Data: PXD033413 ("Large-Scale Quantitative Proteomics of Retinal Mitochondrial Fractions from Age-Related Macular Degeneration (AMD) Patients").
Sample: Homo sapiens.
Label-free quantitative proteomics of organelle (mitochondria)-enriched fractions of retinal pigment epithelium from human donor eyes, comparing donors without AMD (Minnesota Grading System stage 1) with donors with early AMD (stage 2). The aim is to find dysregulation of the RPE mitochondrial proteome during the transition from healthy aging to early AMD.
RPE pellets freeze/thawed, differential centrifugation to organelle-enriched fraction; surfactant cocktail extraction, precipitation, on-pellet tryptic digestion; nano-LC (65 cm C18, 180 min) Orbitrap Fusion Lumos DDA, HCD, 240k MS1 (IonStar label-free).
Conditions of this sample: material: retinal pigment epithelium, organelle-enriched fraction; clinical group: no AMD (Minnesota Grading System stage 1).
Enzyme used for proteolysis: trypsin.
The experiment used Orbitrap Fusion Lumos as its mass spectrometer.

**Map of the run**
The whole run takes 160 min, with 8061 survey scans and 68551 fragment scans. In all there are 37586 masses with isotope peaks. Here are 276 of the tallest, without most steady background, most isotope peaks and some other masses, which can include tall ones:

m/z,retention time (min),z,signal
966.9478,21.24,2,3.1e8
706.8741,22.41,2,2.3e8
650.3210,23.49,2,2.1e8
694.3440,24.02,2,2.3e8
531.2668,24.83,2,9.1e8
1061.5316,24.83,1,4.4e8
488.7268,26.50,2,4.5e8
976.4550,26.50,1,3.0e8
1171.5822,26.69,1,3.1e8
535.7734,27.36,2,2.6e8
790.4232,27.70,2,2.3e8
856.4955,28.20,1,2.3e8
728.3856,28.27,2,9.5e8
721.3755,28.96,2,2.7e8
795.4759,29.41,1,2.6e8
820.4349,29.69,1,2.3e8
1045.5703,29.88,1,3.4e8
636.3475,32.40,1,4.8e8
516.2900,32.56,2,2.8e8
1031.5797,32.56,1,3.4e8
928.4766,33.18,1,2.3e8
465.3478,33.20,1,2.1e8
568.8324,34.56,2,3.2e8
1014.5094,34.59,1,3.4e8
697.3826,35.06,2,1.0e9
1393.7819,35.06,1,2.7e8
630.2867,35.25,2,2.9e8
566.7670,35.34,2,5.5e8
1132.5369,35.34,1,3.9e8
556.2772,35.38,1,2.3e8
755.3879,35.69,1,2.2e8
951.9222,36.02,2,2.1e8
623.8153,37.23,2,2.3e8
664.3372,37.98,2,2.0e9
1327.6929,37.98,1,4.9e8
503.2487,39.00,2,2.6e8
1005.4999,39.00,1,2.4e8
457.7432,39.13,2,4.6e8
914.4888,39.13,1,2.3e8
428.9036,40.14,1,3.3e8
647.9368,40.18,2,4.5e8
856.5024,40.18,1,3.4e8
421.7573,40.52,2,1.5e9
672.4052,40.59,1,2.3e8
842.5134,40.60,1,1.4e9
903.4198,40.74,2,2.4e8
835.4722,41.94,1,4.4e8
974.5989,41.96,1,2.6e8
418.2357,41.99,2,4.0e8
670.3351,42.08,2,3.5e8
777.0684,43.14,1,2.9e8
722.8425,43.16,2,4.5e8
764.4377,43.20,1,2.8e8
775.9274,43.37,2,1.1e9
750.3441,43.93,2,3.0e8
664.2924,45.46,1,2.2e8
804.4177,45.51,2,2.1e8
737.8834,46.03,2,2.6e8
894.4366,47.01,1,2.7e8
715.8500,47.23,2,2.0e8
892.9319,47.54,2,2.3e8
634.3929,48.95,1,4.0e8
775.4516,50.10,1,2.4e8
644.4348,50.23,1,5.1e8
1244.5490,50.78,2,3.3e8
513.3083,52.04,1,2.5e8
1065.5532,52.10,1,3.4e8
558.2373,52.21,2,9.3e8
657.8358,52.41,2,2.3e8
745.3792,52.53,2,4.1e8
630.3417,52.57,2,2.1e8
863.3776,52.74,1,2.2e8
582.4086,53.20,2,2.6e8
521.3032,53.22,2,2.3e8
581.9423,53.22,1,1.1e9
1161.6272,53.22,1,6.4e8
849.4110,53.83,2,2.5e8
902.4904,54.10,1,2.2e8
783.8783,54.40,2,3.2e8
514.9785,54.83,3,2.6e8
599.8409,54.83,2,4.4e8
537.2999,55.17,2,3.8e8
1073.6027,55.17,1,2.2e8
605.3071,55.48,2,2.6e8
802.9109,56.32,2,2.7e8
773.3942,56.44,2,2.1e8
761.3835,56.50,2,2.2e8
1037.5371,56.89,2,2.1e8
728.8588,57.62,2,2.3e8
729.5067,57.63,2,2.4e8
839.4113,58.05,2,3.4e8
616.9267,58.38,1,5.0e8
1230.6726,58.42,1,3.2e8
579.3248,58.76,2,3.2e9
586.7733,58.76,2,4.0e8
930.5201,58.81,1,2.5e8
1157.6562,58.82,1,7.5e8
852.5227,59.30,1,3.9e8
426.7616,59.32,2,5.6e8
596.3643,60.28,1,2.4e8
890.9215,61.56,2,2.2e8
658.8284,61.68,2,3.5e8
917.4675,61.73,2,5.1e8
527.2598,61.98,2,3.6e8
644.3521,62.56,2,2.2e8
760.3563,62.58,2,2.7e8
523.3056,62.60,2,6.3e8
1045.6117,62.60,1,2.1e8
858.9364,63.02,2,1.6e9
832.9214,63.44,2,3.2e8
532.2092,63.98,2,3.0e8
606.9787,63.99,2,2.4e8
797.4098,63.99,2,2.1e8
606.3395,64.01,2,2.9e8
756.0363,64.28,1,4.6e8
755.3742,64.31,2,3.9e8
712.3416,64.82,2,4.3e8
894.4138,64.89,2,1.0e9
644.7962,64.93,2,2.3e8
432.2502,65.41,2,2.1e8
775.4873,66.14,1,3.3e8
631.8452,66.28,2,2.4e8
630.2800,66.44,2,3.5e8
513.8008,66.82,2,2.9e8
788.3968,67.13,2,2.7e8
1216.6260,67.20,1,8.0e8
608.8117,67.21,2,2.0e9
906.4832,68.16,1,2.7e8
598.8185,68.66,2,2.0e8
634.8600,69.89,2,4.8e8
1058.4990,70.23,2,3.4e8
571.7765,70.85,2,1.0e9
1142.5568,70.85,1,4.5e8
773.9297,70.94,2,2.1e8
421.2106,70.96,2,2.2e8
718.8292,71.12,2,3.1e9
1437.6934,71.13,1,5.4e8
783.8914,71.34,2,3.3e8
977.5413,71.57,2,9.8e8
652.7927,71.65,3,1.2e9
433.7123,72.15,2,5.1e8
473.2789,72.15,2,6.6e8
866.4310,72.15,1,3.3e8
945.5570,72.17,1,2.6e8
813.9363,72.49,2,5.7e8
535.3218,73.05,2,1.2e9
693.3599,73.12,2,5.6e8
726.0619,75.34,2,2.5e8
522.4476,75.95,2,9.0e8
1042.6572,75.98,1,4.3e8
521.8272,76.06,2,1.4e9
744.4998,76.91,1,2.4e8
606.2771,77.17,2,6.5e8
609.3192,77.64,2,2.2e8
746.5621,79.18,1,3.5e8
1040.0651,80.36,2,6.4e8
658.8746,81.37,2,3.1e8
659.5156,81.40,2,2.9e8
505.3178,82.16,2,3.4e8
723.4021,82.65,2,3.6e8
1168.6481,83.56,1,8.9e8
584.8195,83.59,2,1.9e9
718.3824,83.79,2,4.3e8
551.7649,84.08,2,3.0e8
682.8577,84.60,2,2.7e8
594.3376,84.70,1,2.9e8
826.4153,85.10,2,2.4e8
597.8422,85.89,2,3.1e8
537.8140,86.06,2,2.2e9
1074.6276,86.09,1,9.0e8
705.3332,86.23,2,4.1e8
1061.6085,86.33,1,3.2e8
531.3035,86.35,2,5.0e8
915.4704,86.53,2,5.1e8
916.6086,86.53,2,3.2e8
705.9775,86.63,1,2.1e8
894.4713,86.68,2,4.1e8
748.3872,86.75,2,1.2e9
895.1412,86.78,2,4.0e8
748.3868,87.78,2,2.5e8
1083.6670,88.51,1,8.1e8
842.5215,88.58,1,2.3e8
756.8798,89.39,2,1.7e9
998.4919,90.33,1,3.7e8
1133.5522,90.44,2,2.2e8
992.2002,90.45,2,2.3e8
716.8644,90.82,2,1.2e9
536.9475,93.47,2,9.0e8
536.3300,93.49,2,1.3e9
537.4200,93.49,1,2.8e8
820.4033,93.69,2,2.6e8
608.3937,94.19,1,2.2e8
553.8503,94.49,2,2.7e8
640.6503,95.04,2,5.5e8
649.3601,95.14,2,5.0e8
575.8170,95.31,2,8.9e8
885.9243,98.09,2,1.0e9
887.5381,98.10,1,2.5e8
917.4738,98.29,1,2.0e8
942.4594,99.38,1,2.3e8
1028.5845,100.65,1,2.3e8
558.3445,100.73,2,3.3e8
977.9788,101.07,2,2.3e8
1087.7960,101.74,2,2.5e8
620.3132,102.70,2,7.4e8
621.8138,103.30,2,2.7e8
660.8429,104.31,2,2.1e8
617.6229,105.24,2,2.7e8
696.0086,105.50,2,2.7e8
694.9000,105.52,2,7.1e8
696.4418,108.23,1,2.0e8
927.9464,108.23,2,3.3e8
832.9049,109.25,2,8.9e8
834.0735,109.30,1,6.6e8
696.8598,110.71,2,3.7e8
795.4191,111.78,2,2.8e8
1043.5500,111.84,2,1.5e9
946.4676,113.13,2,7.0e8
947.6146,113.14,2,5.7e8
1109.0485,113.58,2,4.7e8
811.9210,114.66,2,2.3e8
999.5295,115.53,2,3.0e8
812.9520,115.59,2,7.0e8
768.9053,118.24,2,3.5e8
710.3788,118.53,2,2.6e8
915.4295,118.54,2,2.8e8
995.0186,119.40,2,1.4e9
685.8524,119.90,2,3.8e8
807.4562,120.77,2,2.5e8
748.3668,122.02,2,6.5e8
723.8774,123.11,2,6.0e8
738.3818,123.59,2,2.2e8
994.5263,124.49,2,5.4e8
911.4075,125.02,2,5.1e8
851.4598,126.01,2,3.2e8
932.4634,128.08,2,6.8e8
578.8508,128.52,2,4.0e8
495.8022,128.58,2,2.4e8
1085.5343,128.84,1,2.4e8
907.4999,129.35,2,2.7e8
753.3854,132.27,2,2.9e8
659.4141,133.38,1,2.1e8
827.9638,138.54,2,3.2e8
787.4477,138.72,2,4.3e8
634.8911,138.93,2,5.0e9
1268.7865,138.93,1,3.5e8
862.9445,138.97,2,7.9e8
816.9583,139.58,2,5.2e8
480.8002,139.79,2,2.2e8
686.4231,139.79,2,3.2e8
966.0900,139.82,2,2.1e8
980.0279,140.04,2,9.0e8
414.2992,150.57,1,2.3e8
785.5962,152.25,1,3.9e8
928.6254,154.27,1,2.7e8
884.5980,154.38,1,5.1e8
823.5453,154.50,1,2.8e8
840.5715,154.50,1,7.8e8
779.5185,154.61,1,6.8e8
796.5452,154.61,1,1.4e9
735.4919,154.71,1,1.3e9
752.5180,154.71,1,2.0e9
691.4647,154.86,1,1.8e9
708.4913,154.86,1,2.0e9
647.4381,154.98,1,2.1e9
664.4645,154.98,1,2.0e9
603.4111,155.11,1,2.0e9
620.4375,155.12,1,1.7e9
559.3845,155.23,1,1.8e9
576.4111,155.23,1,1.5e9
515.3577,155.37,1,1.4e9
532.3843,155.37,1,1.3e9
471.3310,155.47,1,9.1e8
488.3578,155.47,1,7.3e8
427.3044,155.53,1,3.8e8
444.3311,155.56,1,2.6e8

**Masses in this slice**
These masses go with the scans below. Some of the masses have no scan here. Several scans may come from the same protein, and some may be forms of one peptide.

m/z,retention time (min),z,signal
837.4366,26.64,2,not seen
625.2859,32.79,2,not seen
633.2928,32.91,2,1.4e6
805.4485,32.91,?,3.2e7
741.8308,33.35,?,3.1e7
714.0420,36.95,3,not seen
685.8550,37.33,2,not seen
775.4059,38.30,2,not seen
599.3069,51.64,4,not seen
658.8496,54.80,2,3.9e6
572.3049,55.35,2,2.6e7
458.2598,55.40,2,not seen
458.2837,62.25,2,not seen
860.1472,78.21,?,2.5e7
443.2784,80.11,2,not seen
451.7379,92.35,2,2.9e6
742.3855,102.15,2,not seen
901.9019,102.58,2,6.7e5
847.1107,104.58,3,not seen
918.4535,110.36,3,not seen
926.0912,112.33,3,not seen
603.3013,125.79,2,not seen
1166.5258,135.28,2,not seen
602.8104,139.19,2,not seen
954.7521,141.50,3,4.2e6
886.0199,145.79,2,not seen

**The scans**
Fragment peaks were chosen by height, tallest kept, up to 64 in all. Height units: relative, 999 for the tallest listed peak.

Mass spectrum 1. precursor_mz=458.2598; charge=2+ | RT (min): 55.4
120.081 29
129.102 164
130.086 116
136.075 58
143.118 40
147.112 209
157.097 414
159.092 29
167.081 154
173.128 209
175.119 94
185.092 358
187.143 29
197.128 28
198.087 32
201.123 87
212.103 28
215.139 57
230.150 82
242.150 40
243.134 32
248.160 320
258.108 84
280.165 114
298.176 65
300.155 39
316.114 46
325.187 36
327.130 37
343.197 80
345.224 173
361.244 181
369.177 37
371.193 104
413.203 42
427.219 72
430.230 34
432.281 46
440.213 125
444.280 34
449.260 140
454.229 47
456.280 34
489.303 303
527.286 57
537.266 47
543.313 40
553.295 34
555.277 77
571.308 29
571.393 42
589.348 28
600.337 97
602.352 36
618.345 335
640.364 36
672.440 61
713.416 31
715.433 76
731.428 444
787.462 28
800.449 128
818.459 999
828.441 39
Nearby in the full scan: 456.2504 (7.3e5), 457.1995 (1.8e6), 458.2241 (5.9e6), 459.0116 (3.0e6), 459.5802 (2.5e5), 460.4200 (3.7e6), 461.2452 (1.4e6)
ID: PSLEGALTK
Confidence in the match: confident, 99%
Protein: Ermin (ERMN, Q8TAM6)
Fragment ions: 147.112 y1 | 248.160 y2 | 361.244 y3 | 432.281 y4 | 489.303 y5 | 618.345 y6 | 731.428 y7 | 818.459 y8 | 185.092 b2 | 298.176 b3 | 427.219 b4 | 555.277 b6 | 129.102 y1-18 | 130.086 y1-17 | 230.150 y2-18 | 600.337 y6-18 | 713.416 y7-18 | 800.449 y8-18 | 167.081 b2-18 | 280.165 b3-18 | 537.266 b6-18 | 157.097 a2 | 527.286 a6 | 449.260 prec-18^2 | 173.128 int. SL-28 | 187.143 int. LT-28 | 197.128 int. LT-18 | 201.123 int. SL | 215.139 int. LT | 242.150 int. GAL | 243.134 int. LE | 258.108 int. EGA | 300.155 int. LEG | 343.197 int. GALT | 371.193 int. LEGA

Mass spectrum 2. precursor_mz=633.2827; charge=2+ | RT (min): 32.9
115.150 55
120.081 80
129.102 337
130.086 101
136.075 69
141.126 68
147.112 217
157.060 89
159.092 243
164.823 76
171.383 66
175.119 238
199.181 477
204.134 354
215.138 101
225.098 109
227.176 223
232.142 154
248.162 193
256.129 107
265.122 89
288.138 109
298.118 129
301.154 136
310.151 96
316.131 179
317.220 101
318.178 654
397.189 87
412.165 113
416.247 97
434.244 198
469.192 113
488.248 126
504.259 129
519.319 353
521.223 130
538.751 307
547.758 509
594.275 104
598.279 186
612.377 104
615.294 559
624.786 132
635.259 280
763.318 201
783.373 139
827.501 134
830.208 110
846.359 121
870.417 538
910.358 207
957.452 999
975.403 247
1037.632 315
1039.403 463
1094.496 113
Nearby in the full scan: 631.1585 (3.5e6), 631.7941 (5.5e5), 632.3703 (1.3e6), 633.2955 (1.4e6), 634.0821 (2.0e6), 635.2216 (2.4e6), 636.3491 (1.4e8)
ID: ILEM[+15.9949]QNC[+57.0215]EGR
Confidence in the match: confident, 99%
Protein: Inositol polyphosphate 5-phosphatase K (INPP5K, Q9BT40)
Fragment ions: 175.119 y1 | 232.142 y2 | 521.223 y4 | 635.259 y5 | 763.318 y6 | 910.358 y7 | 1039.403 y8 | 227.176 b2 | 846.359 y7-64 | 975.403 y8-64 | 199.181 a2

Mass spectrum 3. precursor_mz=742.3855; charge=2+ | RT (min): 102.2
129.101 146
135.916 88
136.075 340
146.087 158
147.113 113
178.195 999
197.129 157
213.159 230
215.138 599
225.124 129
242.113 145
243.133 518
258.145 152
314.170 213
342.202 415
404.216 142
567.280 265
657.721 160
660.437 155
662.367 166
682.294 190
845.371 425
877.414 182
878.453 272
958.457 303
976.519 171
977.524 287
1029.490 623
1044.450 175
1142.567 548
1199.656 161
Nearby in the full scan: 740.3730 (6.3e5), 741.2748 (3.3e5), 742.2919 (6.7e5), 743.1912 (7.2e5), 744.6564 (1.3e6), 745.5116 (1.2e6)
ID: ELVLALYDYQEK
Confidence in the match: confident, 99%
Protein: Spectrin alpha chain, non-erythrocytic 1 (SPTAN1, Q13813)
Fragment ions: 147.113 y1 | 404.216 y3 | 567.280 y4 | 682.294 y5 | 845.371 y6 | 958.457 y7 | 1029.490 y8 | 1142.567 y9 | 243.133 b2 | 342.202 b3 | 129.101 y1-18 | 258.145 y2-18 | 225.124 b2-18 | 215.138 a2 | 213.159 int. LV | 136.075 imm(Y)

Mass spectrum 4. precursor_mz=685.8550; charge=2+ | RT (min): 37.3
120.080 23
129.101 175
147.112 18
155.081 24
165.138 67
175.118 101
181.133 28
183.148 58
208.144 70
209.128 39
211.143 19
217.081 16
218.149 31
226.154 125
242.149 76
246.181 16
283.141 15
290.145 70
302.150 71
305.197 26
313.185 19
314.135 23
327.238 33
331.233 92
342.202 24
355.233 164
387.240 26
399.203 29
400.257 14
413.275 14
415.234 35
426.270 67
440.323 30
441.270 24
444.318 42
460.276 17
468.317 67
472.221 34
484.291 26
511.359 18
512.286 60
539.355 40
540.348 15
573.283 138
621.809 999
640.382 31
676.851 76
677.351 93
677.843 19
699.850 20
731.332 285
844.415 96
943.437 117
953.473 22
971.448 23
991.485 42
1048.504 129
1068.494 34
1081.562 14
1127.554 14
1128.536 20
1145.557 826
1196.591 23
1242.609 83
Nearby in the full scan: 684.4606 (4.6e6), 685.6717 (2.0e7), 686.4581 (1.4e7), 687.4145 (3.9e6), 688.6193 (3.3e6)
ID: KPPGFLPTNEDR
Confidence in the match: confident, 99%
Protein: Sodium/iodide cotransporter (SLC5A5, Q92911)
Fragment ions: 175.118 y1 | 290.145 y2 | 731.332 y6 | 844.415 y7 | 991.485 y8 | 1048.504 y9 | 1145.557 y10 | 573.283 y10^2 | 1242.609 y11 | 621.809 y11^2 | 226.154 b2 | 640.382 b6 | 1081.562 b10 | 1196.591 b11 | 1127.554 y10-18 | 1128.536 y10-17 | 208.144 b2-18 | 209.128 b2-17 | 305.197 b3-18 | 676.851 prec-18^2 | 155.081 int. PG | 183.148 int. LP-28 | 211.143 int. LP | 302.150 int. PGF | 399.203 int. PPGF | 415.234 int. PGFL | 512.286 int. PPGFL | 120.080 imm(F) | 677.351 prec-18^2 iso1

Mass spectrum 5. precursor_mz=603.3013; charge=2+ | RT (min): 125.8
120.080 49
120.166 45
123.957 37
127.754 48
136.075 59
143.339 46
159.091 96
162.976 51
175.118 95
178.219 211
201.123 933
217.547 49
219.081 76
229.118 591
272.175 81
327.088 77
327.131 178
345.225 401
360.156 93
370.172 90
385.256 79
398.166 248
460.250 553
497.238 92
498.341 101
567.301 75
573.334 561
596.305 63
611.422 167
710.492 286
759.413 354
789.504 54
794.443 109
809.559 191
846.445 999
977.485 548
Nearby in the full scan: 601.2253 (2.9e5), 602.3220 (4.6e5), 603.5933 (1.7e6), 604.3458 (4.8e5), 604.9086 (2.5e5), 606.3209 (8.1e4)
ID: DLMSWIN[+0.9840]GIR
Confidence in the match: confident, 99%
Protein: Spectrin alpha chain, non-erythrocytic 1 (SPTAN1, Q13813)
Fragment ions: 175.118 y1 | 345.225 y3 | 460.250 y4 | 573.334 y5 | 759.413 y6 | 846.445 y7 | 977.485 y8 | 229.118 b2 | 360.156 b3 | 201.123 a2 | 219.081 int. MS | 159.091 imm(W)

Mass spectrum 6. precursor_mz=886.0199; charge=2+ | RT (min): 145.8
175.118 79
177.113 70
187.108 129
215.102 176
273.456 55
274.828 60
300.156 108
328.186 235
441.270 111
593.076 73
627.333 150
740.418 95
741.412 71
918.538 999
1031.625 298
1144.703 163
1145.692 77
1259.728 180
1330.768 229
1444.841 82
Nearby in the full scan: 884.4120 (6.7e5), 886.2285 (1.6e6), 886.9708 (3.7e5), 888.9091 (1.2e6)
ID: DVILADLLPSLAVYLR
Confidence in the match: confident, 99%
Protein: Dehydrogenase/reductase SDR family member 7B (DHRS7B, Q6IAN0)
Fragment ions: 175.118 y1 | 918.538 y8 | 1031.625 y9 | 1144.703 y10 | 1259.728 y11 | 1330.768 y12 | 215.102 b2 | 328.186 b3 | 441.270 b4 | 627.333 b6 | 740.418 b7 | 187.108 a2 | 300.156 int. LAD

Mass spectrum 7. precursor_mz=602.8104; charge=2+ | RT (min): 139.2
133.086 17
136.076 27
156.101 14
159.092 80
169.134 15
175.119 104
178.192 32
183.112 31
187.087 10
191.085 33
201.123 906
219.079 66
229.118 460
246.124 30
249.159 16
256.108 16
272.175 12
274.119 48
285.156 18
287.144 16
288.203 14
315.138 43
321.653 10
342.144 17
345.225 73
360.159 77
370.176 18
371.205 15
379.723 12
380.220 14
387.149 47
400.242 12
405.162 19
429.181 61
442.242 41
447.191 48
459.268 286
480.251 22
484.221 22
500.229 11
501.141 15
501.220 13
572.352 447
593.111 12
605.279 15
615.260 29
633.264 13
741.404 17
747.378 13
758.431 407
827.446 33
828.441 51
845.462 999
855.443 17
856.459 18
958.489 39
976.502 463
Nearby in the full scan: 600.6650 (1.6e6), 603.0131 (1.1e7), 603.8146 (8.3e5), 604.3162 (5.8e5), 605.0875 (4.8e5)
Compared with scan 5, the neutral mass is about 0.98 Da lighter. Recurring here: scan 5's b2, b3, y1 and y3. Shifted by that mass: that scan's y4 to 459.268, y5 to 572.352, y6 to 758.431, y7 to 845.462, y8 to 976.502.
ID: DLMSWINGIR
Confidence in the match: confident, 99%
Protein: Spectrin alpha chain, non-erythrocytic 1 (SPTAN1, Q13813)
Fragment ions: 175.119 y1 | 288.203 y2 | 345.225 y3 | 459.268 y4 | 572.352 y5 | 758.431 y6 | 379.723 y6^2 | 845.462 y7 | 976.502 y8 | 229.118 b2 | 360.159 b3 | 447.191 b4 | 633.264 b5 | 442.242 y4-17 | 741.404 y6-17 | 371.205 y6-17^2 | 827.446 y7-18 | 828.441 y7-17 | 958.489 y8-18 | 429.181 b4-18 | 615.260 b5-18 | 201.123 a2 | 605.279 a5 | 191.085 int. MS-28 | 219.079 int. MS | 246.124 int. SW-28 | 256.108 int. SW-18 | 274.119 int. SW | 285.156 int. ING | 387.149 int. MSW-18 | 405.162 int. MSW | 159.092 imm(W)

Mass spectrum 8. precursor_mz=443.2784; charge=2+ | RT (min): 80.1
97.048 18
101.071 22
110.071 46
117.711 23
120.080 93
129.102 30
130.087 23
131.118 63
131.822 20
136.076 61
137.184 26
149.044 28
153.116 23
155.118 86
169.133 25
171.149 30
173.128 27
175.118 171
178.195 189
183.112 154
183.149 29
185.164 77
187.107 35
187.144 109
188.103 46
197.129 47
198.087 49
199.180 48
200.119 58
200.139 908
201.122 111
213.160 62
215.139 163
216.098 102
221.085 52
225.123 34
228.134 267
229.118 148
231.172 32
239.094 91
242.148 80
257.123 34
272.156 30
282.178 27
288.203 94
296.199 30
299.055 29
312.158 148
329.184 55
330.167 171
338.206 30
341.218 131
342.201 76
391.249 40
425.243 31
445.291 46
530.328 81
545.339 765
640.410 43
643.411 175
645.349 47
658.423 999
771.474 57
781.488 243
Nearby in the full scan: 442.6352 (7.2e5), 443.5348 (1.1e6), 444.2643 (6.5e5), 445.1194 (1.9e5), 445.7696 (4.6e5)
ID: NLIKELR
Confidence in the match: doubtful, 35%
Alternatives: NLLTGLVR - doubtful, 20%
Protein: Proton-coupled zinc antiporter SLC30A1 (SLC30A1, Q9Y6M5), if the peptide is right
Fragment ions, assuming the first: 175.118 y1 | 288.203 y2 | 545.339 y4 | 658.423 y5 | 228.134 b2 | 341.218 b3 | 640.410 y5-18 | 200.139 a2

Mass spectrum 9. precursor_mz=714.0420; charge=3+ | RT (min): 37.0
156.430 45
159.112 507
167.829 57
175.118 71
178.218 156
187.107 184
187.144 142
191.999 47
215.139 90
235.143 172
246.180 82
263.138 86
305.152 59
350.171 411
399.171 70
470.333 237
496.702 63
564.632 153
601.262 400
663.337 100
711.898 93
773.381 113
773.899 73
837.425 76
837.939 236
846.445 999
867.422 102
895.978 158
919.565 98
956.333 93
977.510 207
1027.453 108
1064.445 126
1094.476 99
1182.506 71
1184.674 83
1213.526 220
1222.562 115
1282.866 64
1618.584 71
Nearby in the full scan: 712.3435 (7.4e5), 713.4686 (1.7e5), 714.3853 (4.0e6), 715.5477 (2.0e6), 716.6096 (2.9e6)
ID: SVYVPGN[+0.9840]HTHQASYKPLLK
Confidence in the match: fairly confident, 85%
Protein: Sec1 family domain-containing protein 2 (SCFD2, Q8WU76)
Fragment ions: 187.144 y3^2 | 470.333 y4 | 919.565 y8 | 1184.674 y10 | 711.898 y12^2 | 846.445 y15^2 | 895.978 y16^2 | 977.510 y17^2 | 187.107 b2 | 350.171 b3 | 837.939 y15-17^2 | 159.112 a2 | 235.143 int. VY-28 | 263.138 int. VY

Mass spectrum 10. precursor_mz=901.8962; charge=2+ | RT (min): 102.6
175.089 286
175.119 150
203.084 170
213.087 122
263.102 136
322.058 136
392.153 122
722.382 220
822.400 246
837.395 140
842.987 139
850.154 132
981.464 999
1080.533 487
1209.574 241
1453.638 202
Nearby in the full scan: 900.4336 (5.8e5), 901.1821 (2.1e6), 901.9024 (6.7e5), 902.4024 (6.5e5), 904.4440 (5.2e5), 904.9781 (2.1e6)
ID: MAFDEEVGSDSAELFR
Confidence in the match: confident, 99%
Protein: Myotubularin-related protein 5 (SBF1, O95248)
Fragment ions: 175.119 y1 | 722.382 y6 | 981.464 y9 | 1080.533 y10 | 1209.574 y11 | 1453.638 y13 | 203.084 b2 | 175.089 a2 | 263.102 int. FD

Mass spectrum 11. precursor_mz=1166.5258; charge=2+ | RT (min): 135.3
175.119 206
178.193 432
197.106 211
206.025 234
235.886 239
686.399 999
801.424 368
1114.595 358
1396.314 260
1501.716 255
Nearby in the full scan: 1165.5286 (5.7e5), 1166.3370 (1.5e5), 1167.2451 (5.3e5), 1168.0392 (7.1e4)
ID: GEDAEESLEEEEALDPLGIMR
Confidence in the match: fairly confident, 90%
Protein: HCLS1-binding protein 3 (HS1BP3, Q53T59)
Fragment ions: 175.119 y1 | 686.399 y6 | 801.424 y7 | 1114.595 y10 | 1501.716 y13

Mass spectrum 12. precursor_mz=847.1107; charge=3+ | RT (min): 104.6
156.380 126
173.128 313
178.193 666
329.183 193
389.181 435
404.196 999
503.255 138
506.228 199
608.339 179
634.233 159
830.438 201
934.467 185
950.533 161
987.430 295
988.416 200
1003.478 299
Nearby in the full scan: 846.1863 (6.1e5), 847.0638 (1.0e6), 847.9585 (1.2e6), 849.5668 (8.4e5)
ID: SIQPYQIPITGPAAVTSQSPVPC[+57.0215]K
Confidence in the match: tentative, 60%
Protein: Regulator of MON1-CCZ1 complex (RMC1, Q96DM3), if the peptide is right
Fragment ions: 404.196 y3 | 1003.478 y9 | 329.183 b3 | 830.438 b7 | 173.128 a2 | 389.181 int. QPY

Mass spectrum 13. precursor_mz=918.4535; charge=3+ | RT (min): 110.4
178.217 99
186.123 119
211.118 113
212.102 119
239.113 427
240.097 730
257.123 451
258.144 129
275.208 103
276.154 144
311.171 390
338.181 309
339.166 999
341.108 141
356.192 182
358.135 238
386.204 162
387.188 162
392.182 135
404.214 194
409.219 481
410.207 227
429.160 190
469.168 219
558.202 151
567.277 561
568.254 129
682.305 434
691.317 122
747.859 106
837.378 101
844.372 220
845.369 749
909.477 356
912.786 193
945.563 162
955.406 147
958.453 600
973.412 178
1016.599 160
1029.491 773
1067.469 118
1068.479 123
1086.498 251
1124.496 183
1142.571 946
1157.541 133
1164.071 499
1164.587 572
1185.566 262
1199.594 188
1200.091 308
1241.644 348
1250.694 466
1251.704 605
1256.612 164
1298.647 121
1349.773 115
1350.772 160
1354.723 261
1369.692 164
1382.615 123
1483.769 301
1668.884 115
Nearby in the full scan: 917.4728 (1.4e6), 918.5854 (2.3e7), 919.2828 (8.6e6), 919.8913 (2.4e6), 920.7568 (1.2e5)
Compared with scan 3, the neutral mass is about 1269.58 Da heavier. The peaks in common include that scan's y3, y4, y5, y6, y7, y8 and y9.
ID: QQVAPTDDETGKELVLALYDYQEK
Confidence in the match: confident, 99%
Protein: Spectrin alpha chain, non-erythrocytic 1 (SPTAN1, Q13813)
Fragment ions: 276.154 y2 | 404.214 y3 | 567.277 y4 | 682.305 y5 | 845.369 y6 | 958.453 y7 | 1029.491 y8 | 1142.571 y9 | 1241.644 y10 | 1354.723 y11 | 1483.769 y12 | 1668.884 y14 | 1164.071 y20^2 | 1199.594 y21^2 | 257.123 b2 | 356.192 b3 | 258.144 y2-18 | 386.204 y3-18 | 387.188 y3-17 | 239.113 b2-18 | 240.097 b2-17 | 338.181 b3-18 | 339.166 b3-17 | 409.219 b4-18 | 410.207 b4-17 | 837.378 b8-18 | 1067.469 b10-18 | 1124.496 b11-18 | 1382.615 b13-17 | 691.317 b13-18^2 | 747.859 b14-18^2 | 912.786 prec-17^3 | 186.123 int. GK | 392.182 int. LYD | 429.160 int. PTDD | 558.202 int. PTDDE | 1068.479 b10-18 iso1 | 1200.091 y21^2 iso1

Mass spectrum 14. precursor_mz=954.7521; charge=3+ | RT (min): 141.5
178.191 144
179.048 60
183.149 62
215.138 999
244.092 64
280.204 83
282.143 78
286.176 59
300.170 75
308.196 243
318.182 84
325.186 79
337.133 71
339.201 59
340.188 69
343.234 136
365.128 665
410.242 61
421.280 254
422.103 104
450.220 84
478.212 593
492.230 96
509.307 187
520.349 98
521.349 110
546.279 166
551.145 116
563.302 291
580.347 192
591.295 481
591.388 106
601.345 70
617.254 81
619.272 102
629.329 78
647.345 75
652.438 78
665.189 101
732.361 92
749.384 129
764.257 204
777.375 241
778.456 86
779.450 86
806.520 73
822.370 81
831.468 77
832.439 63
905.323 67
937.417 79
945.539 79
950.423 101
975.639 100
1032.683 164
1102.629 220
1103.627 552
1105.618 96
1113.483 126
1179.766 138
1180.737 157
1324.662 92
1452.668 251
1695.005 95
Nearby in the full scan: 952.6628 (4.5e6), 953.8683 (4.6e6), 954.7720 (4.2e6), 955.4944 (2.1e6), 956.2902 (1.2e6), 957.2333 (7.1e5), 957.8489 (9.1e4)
ID: C[+39.9949]DYENVPTTVFTPLEYGAC[+57.0215]GLSEEK
Confidence in the match: tentative, 40%
Protein: Thioredoxin reductase 1, cytoplasmic (TXNRD1, Q16881), if the peptide is right
Fragment ions: 492.230 y4 | 822.370 y7 | 950.423 y9 | 1113.483 y10 | 1452.668 y13 | 422.103 b3 | 551.145 b4 | 665.189 b5 | 764.257 b6

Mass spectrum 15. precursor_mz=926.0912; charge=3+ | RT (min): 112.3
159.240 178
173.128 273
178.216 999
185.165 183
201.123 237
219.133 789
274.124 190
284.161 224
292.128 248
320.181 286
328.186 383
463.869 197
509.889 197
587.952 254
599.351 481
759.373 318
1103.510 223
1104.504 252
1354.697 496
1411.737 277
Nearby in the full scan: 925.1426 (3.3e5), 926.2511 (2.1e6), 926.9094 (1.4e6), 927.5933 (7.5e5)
ID: DKEAMALDGTAYQGSSSTC[+57.0215]ILQETSL
Confidence in the match: tentative, 60%
Protein: Sodium-dependent multivitamin transporter (SLC5A6, Q9Y289), if the peptide is right
Fragment ions: 219.133 y2 | 320.181 y3 | 759.373 b7 | 1103.510 b11 | 201.123 y2-18 | 274.124 int. AMA | 1104.504 b11 iso1

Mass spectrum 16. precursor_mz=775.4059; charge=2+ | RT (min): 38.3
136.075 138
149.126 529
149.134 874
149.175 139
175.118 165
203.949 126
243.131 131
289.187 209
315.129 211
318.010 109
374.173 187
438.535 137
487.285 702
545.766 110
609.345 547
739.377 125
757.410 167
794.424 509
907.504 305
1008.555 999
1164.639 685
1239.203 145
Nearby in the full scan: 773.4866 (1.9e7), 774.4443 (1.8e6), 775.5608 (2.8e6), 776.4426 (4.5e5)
ID: AGGEAGVTLGQPHLSR
Confidence in the match: fairly confident, 90%
Protein: Eukaryotic translation initiation factor 2 subunit 3 (EIF2S3, P41091) (or a close relative)
Fragment ions: 175.118 y1 | 609.345 y5 | 794.424 y7 | 907.504 y8 | 1008.555 y9 | 1164.639 y11 | 315.129 b4

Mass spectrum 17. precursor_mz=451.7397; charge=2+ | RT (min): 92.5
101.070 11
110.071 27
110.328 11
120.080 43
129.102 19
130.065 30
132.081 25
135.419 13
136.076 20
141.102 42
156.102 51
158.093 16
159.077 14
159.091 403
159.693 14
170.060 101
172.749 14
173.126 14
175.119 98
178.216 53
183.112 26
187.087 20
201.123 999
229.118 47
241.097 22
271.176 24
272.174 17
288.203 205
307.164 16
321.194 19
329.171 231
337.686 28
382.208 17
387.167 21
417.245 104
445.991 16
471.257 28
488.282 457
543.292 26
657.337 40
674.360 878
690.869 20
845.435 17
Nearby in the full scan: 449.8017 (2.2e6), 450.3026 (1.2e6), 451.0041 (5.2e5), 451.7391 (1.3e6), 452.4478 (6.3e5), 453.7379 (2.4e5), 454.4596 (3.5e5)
ID: DIWAELR
Confidence in the match: confident, 99%
Protein: Carnitine O-palmitoyltransferase 2, mitochondrial (CPT2, P23786)
Fragment ions: 175.119 y1 | 288.203 y2 | 417.245 y3 | 488.282 y4 | 674.360 y5 | 337.686 y5^2 | 229.118 b2 | 158.093 y1-17 | 271.176 y2-17 | 471.257 y4-17 | 657.337 y5-17 | 329.171 y5-17^2 | 201.123 a2 | 387.167 int. WAE | 159.091 imm(W)

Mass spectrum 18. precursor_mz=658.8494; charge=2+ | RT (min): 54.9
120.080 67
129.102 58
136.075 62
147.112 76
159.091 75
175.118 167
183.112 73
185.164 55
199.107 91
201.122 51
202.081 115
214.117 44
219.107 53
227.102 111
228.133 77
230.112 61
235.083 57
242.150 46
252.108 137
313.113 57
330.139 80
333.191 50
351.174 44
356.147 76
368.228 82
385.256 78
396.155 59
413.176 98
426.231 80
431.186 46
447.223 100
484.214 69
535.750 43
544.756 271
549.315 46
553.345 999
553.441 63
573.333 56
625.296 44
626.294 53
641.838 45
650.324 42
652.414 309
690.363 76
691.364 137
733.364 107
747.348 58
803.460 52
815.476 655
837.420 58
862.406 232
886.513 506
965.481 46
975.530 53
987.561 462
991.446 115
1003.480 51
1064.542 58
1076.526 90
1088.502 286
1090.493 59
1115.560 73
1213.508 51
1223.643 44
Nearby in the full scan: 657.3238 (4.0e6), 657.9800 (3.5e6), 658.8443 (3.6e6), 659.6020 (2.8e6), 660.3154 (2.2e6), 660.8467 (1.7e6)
ID: SNQTAYVPAPLR
Confidence in the match: confident, 99%
Protein: LIM and calponin homology domains-containing protein 1 (LIMCH1, Q9UPQ0)
Fragment ions: 175.118 y1 | 385.256 y3 | 553.345 y5 | 652.414 y6 | 815.476 y7 | 886.513 y8 | 987.561 y9 | 202.081 b2 | 330.139 b3 | 431.186 b4 | 368.228 y3-17 | 313.113 b3-17 | 413.176 b4-18 | 484.214 b5-18 | 230.112 int. QT | 136.075 imm(Y)

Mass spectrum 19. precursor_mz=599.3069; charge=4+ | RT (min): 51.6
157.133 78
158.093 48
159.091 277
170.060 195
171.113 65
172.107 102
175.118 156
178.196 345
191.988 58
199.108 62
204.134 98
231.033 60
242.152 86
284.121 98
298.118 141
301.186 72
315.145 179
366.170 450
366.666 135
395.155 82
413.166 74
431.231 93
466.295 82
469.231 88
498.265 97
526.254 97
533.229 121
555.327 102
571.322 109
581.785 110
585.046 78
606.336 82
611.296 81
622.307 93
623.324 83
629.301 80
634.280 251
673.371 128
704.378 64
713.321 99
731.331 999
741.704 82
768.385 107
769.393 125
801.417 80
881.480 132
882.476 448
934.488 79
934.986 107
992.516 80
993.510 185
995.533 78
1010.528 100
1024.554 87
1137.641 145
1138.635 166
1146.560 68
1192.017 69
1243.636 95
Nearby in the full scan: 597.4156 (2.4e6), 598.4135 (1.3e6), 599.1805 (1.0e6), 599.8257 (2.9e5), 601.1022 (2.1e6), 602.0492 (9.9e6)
ID: GPEELPTGNKKPPGFLPTNEDR isolated at M+1
Confidence in the match: fairly confident, 90%
Protein: Sodium/iodide cotransporter (SLC5A5, Q92911)
Fragment ions: 175.118 y1 | 533.229 y4 | 634.280 y5 | 731.331 y6 | 366.170 y6^2 | 934.488 y17^2 | 623.324 y17^3 | 284.121 b3 | 413.166 b4 | 526.254 b5 | 158.093 y1-17 | 713.321 y6-18 | 395.155 b4-18 | 469.231 int. PEEL | 498.265 int. PTGNK | 934.986 y17^2 iso1

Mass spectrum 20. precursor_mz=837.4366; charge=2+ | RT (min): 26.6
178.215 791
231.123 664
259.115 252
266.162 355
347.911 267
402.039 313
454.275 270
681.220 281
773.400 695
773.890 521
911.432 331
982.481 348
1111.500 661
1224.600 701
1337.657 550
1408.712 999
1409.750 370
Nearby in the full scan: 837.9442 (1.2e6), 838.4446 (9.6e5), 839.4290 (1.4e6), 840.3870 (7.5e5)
ID: KHALLEADVAAHQDR
Confidence in the match: confident, 99%
Protein: Spectrin alpha chain, non-erythrocytic 1 (SPTAN1, Q13813)
Fragment ions: 911.432 y8 | 982.481 y9 | 1111.500 y10 | 1224.600 y11 | 1337.657 y12 | 1408.712 y13 | 773.400 y14^2 | 266.162 b2

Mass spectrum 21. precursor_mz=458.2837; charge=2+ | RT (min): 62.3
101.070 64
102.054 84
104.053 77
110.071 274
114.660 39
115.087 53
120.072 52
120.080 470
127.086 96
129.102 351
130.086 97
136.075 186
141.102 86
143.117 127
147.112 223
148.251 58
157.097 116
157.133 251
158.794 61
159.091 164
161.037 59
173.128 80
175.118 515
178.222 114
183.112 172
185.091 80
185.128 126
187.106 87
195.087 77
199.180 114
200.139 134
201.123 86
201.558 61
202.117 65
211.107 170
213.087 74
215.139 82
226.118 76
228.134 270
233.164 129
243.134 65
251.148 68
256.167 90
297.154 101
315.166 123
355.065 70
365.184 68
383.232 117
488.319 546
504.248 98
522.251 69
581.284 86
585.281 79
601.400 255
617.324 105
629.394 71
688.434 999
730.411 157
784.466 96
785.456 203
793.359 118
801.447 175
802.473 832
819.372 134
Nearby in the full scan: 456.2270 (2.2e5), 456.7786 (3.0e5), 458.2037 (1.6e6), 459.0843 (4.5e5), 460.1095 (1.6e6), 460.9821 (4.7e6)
ID: INSLSLIR
Confidence in the match: confident, 99%
Protein: Hyccin 2 (HYCC2, Q8IXS8)
Fragment ions: 175.118 y1 | 488.319 y4 | 601.400 y5 | 688.434 y6 | 802.473 y7 | 228.134 b2 | 315.166 b3 | 784.466 y7-18 | 785.456 y7-17 | 211.107 b2-17 | 297.154 b3-18 | 200.139 a2 | 173.128 int. SL-28 | 183.112 int. SL-18 | 201.123 int. SL

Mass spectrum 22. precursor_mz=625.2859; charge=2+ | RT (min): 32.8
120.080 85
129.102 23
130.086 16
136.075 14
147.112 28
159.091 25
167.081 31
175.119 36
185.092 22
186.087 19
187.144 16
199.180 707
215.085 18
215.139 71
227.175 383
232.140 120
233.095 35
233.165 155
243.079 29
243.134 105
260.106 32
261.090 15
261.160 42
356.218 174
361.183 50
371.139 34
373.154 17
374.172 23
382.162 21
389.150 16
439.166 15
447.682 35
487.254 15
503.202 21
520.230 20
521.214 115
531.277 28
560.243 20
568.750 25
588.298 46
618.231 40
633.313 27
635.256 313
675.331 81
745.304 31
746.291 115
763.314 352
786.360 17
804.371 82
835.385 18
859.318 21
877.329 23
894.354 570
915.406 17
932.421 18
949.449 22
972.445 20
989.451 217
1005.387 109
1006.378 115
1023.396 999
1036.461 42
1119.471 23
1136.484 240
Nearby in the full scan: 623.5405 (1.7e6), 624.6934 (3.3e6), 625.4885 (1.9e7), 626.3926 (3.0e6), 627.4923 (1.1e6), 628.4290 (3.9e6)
Compared with scan 2, this peptide measures about 15.99 Da lighter. The peaks in common include that scan's b2, y1, y2, y4, y5 and y6. Shifted by that mass: scan 2's y7 to 894.354, y8 to 1023.396.
ID: ILEMQNC[+57.0215]EGR
Confidence in the match: confident, 99%
Protein: Inositol polyphosphate 5-phosphatase K (INPP5K, Q9BT40)
Fragment ions: 175.119 y1 | 232.140 y2 | 361.183 y3 | 521.214 y4 | 635.256 y5 | 763.314 y6 | 382.162 y6^2 | 894.354 y7 | 447.682 y7^2 | 1023.396 y8 | 1136.484 y9 | 568.750 y9^2 | 227.175 b2 | 356.218 b3 | 487.254 b4 | 503.202 y4-18 | 618.231 y5-17 | 745.304 y6-18 | 746.291 y6-17 | 373.154 y6-18^2 | 877.329 y7-17 | 439.166 y7-17^2 | 1005.387 y8-18 | 1006.378 y8-17 | 199.180 a2 | 215.139 int. LE-28 | 233.095 int. EM-28 | 243.079 int. EM-18 | 243.134 int. LE | 260.106 int. MQ | 261.090 int. EM | 371.139 int. EMQ-18 | 374.172 int. LEM | 389.150 int. EMQ

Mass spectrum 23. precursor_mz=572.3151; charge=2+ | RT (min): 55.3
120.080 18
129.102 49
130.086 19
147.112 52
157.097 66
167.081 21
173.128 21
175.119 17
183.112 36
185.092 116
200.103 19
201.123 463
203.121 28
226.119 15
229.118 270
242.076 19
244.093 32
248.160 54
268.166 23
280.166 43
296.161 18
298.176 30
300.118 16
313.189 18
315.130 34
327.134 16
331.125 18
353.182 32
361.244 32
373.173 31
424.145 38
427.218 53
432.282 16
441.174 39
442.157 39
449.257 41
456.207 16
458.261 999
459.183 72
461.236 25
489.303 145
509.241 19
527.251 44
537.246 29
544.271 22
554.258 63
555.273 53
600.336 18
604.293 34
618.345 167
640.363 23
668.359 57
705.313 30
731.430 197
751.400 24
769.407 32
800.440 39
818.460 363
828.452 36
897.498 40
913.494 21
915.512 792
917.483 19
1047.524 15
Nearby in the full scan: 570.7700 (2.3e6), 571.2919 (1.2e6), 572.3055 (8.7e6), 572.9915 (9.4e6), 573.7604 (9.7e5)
Against scan 1, the neutral mass is about 228.11 Da heavier. The peaks in common include scan 1's y1, y2, y3, y4, y5, y6, y7 and y8.
ID: VEPSLEGALTK
Confidence in the match: confident, 99%
Protein: Ermin (ERMN, Q8TAM6)
Fragment ions: 147.112 y1 | 248.160 y2 | 361.244 y3 | 432.282 y4 | 489.303 y5 | 618.345 y6 | 731.430 y7 | 818.460 y8 | 915.512 y9 | 458.261 y9^2 | 229.118 b2 | 129.102 y1-18 | 130.086 y1-17 | 600.336 y6-18 | 897.498 y9-18 | 449.257 y9-18^2 | 201.123 a2 | 298.176 a3 | 157.097 int. PS-28 | 167.081 int. PS-18 | 185.092 int. PS | 427.218 int. EPSL | 555.273 int. PSLEGA

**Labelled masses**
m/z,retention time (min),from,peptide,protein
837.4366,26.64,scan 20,KHALLEADVAAHQDR,SPTAN1
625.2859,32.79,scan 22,ILEMQNC[+57.0215]EGR,INPP5K
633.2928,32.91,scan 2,ILEM[+15.9949]QNC[+57.0215]EGR,INPP5K
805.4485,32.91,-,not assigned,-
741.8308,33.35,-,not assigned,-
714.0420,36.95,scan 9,SVYVPGN[+0.9840]HTHQASYKPLLK,SCFD2
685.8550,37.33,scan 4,KPPGFLPTNEDR,SLC5A5
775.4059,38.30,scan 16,AGGEAGVTLGQPHLSR,EIF2S3 (or a close relative)
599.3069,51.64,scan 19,GPEELPTGNKKPPGFLPTNEDR isolated at M+1,SLC5A5
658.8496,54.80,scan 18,SNQTAYVPAPLR,LIMCH1
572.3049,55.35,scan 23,VEPSLEGALTK,ERMN
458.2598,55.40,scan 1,PSLEGALTK,ERMN
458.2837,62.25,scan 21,INSLSLIR,HYCC2
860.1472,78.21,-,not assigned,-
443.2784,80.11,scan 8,NLIKELR (only a guess),"SLC30A1, if the peptide is right"
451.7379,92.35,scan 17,DIWAELR,CPT2
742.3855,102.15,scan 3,ELVLALYDYQEK,SPTAN1
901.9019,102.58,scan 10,MAFDEEVGSDSAELFR,SBF1
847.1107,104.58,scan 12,SIQPYQIPITGPAAVTSQSPVPC[+57.0215]K (uncertain),"RMC1, if the peptide is right"
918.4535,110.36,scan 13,QQVAPTDDETGKELVLALYDYQEK,SPTAN1
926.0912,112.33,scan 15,DKEAMALDGTAYQGSSSTC[+57.0215]ILQETSL (uncertain),"SLC5A6, if the peptide is right"
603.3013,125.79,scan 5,DLMSWIN[+0.9840]GIR,SPTAN1
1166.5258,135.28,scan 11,GEDAEESLEEEEALDPLGIMR,HS1BP3
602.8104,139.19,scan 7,DLMSWINGIR,SPTAN1
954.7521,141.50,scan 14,C[+39.9949]DYENVPTTVFTPLEYGAC[+57.0215]GLSEEK (only a guess),"TXNRD1, if the peptide is right"
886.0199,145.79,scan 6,DVILADLLPSLAVYLR,DHRS7B

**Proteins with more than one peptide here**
- Scans 1 and 23: 2 peptides of Ermin (ERMN, Q8TAM6). These scans cover residues 45-55 of its 284 residues.
- Scans 3, 5, 7, 13 and 20: 4 peptides of Spectrin alpha chain, non-erythrocytic 1 (SPTAN1, Q13813). These scans cover residues 719-733, 958-981 and 1350-1359 of its 2472 residues.
- Scans 4 and 19: 2 peptides of Sodium/iodide cotransporter (SLC5A5, Q92911). These scans cover residues 590-611 of its 643 residues.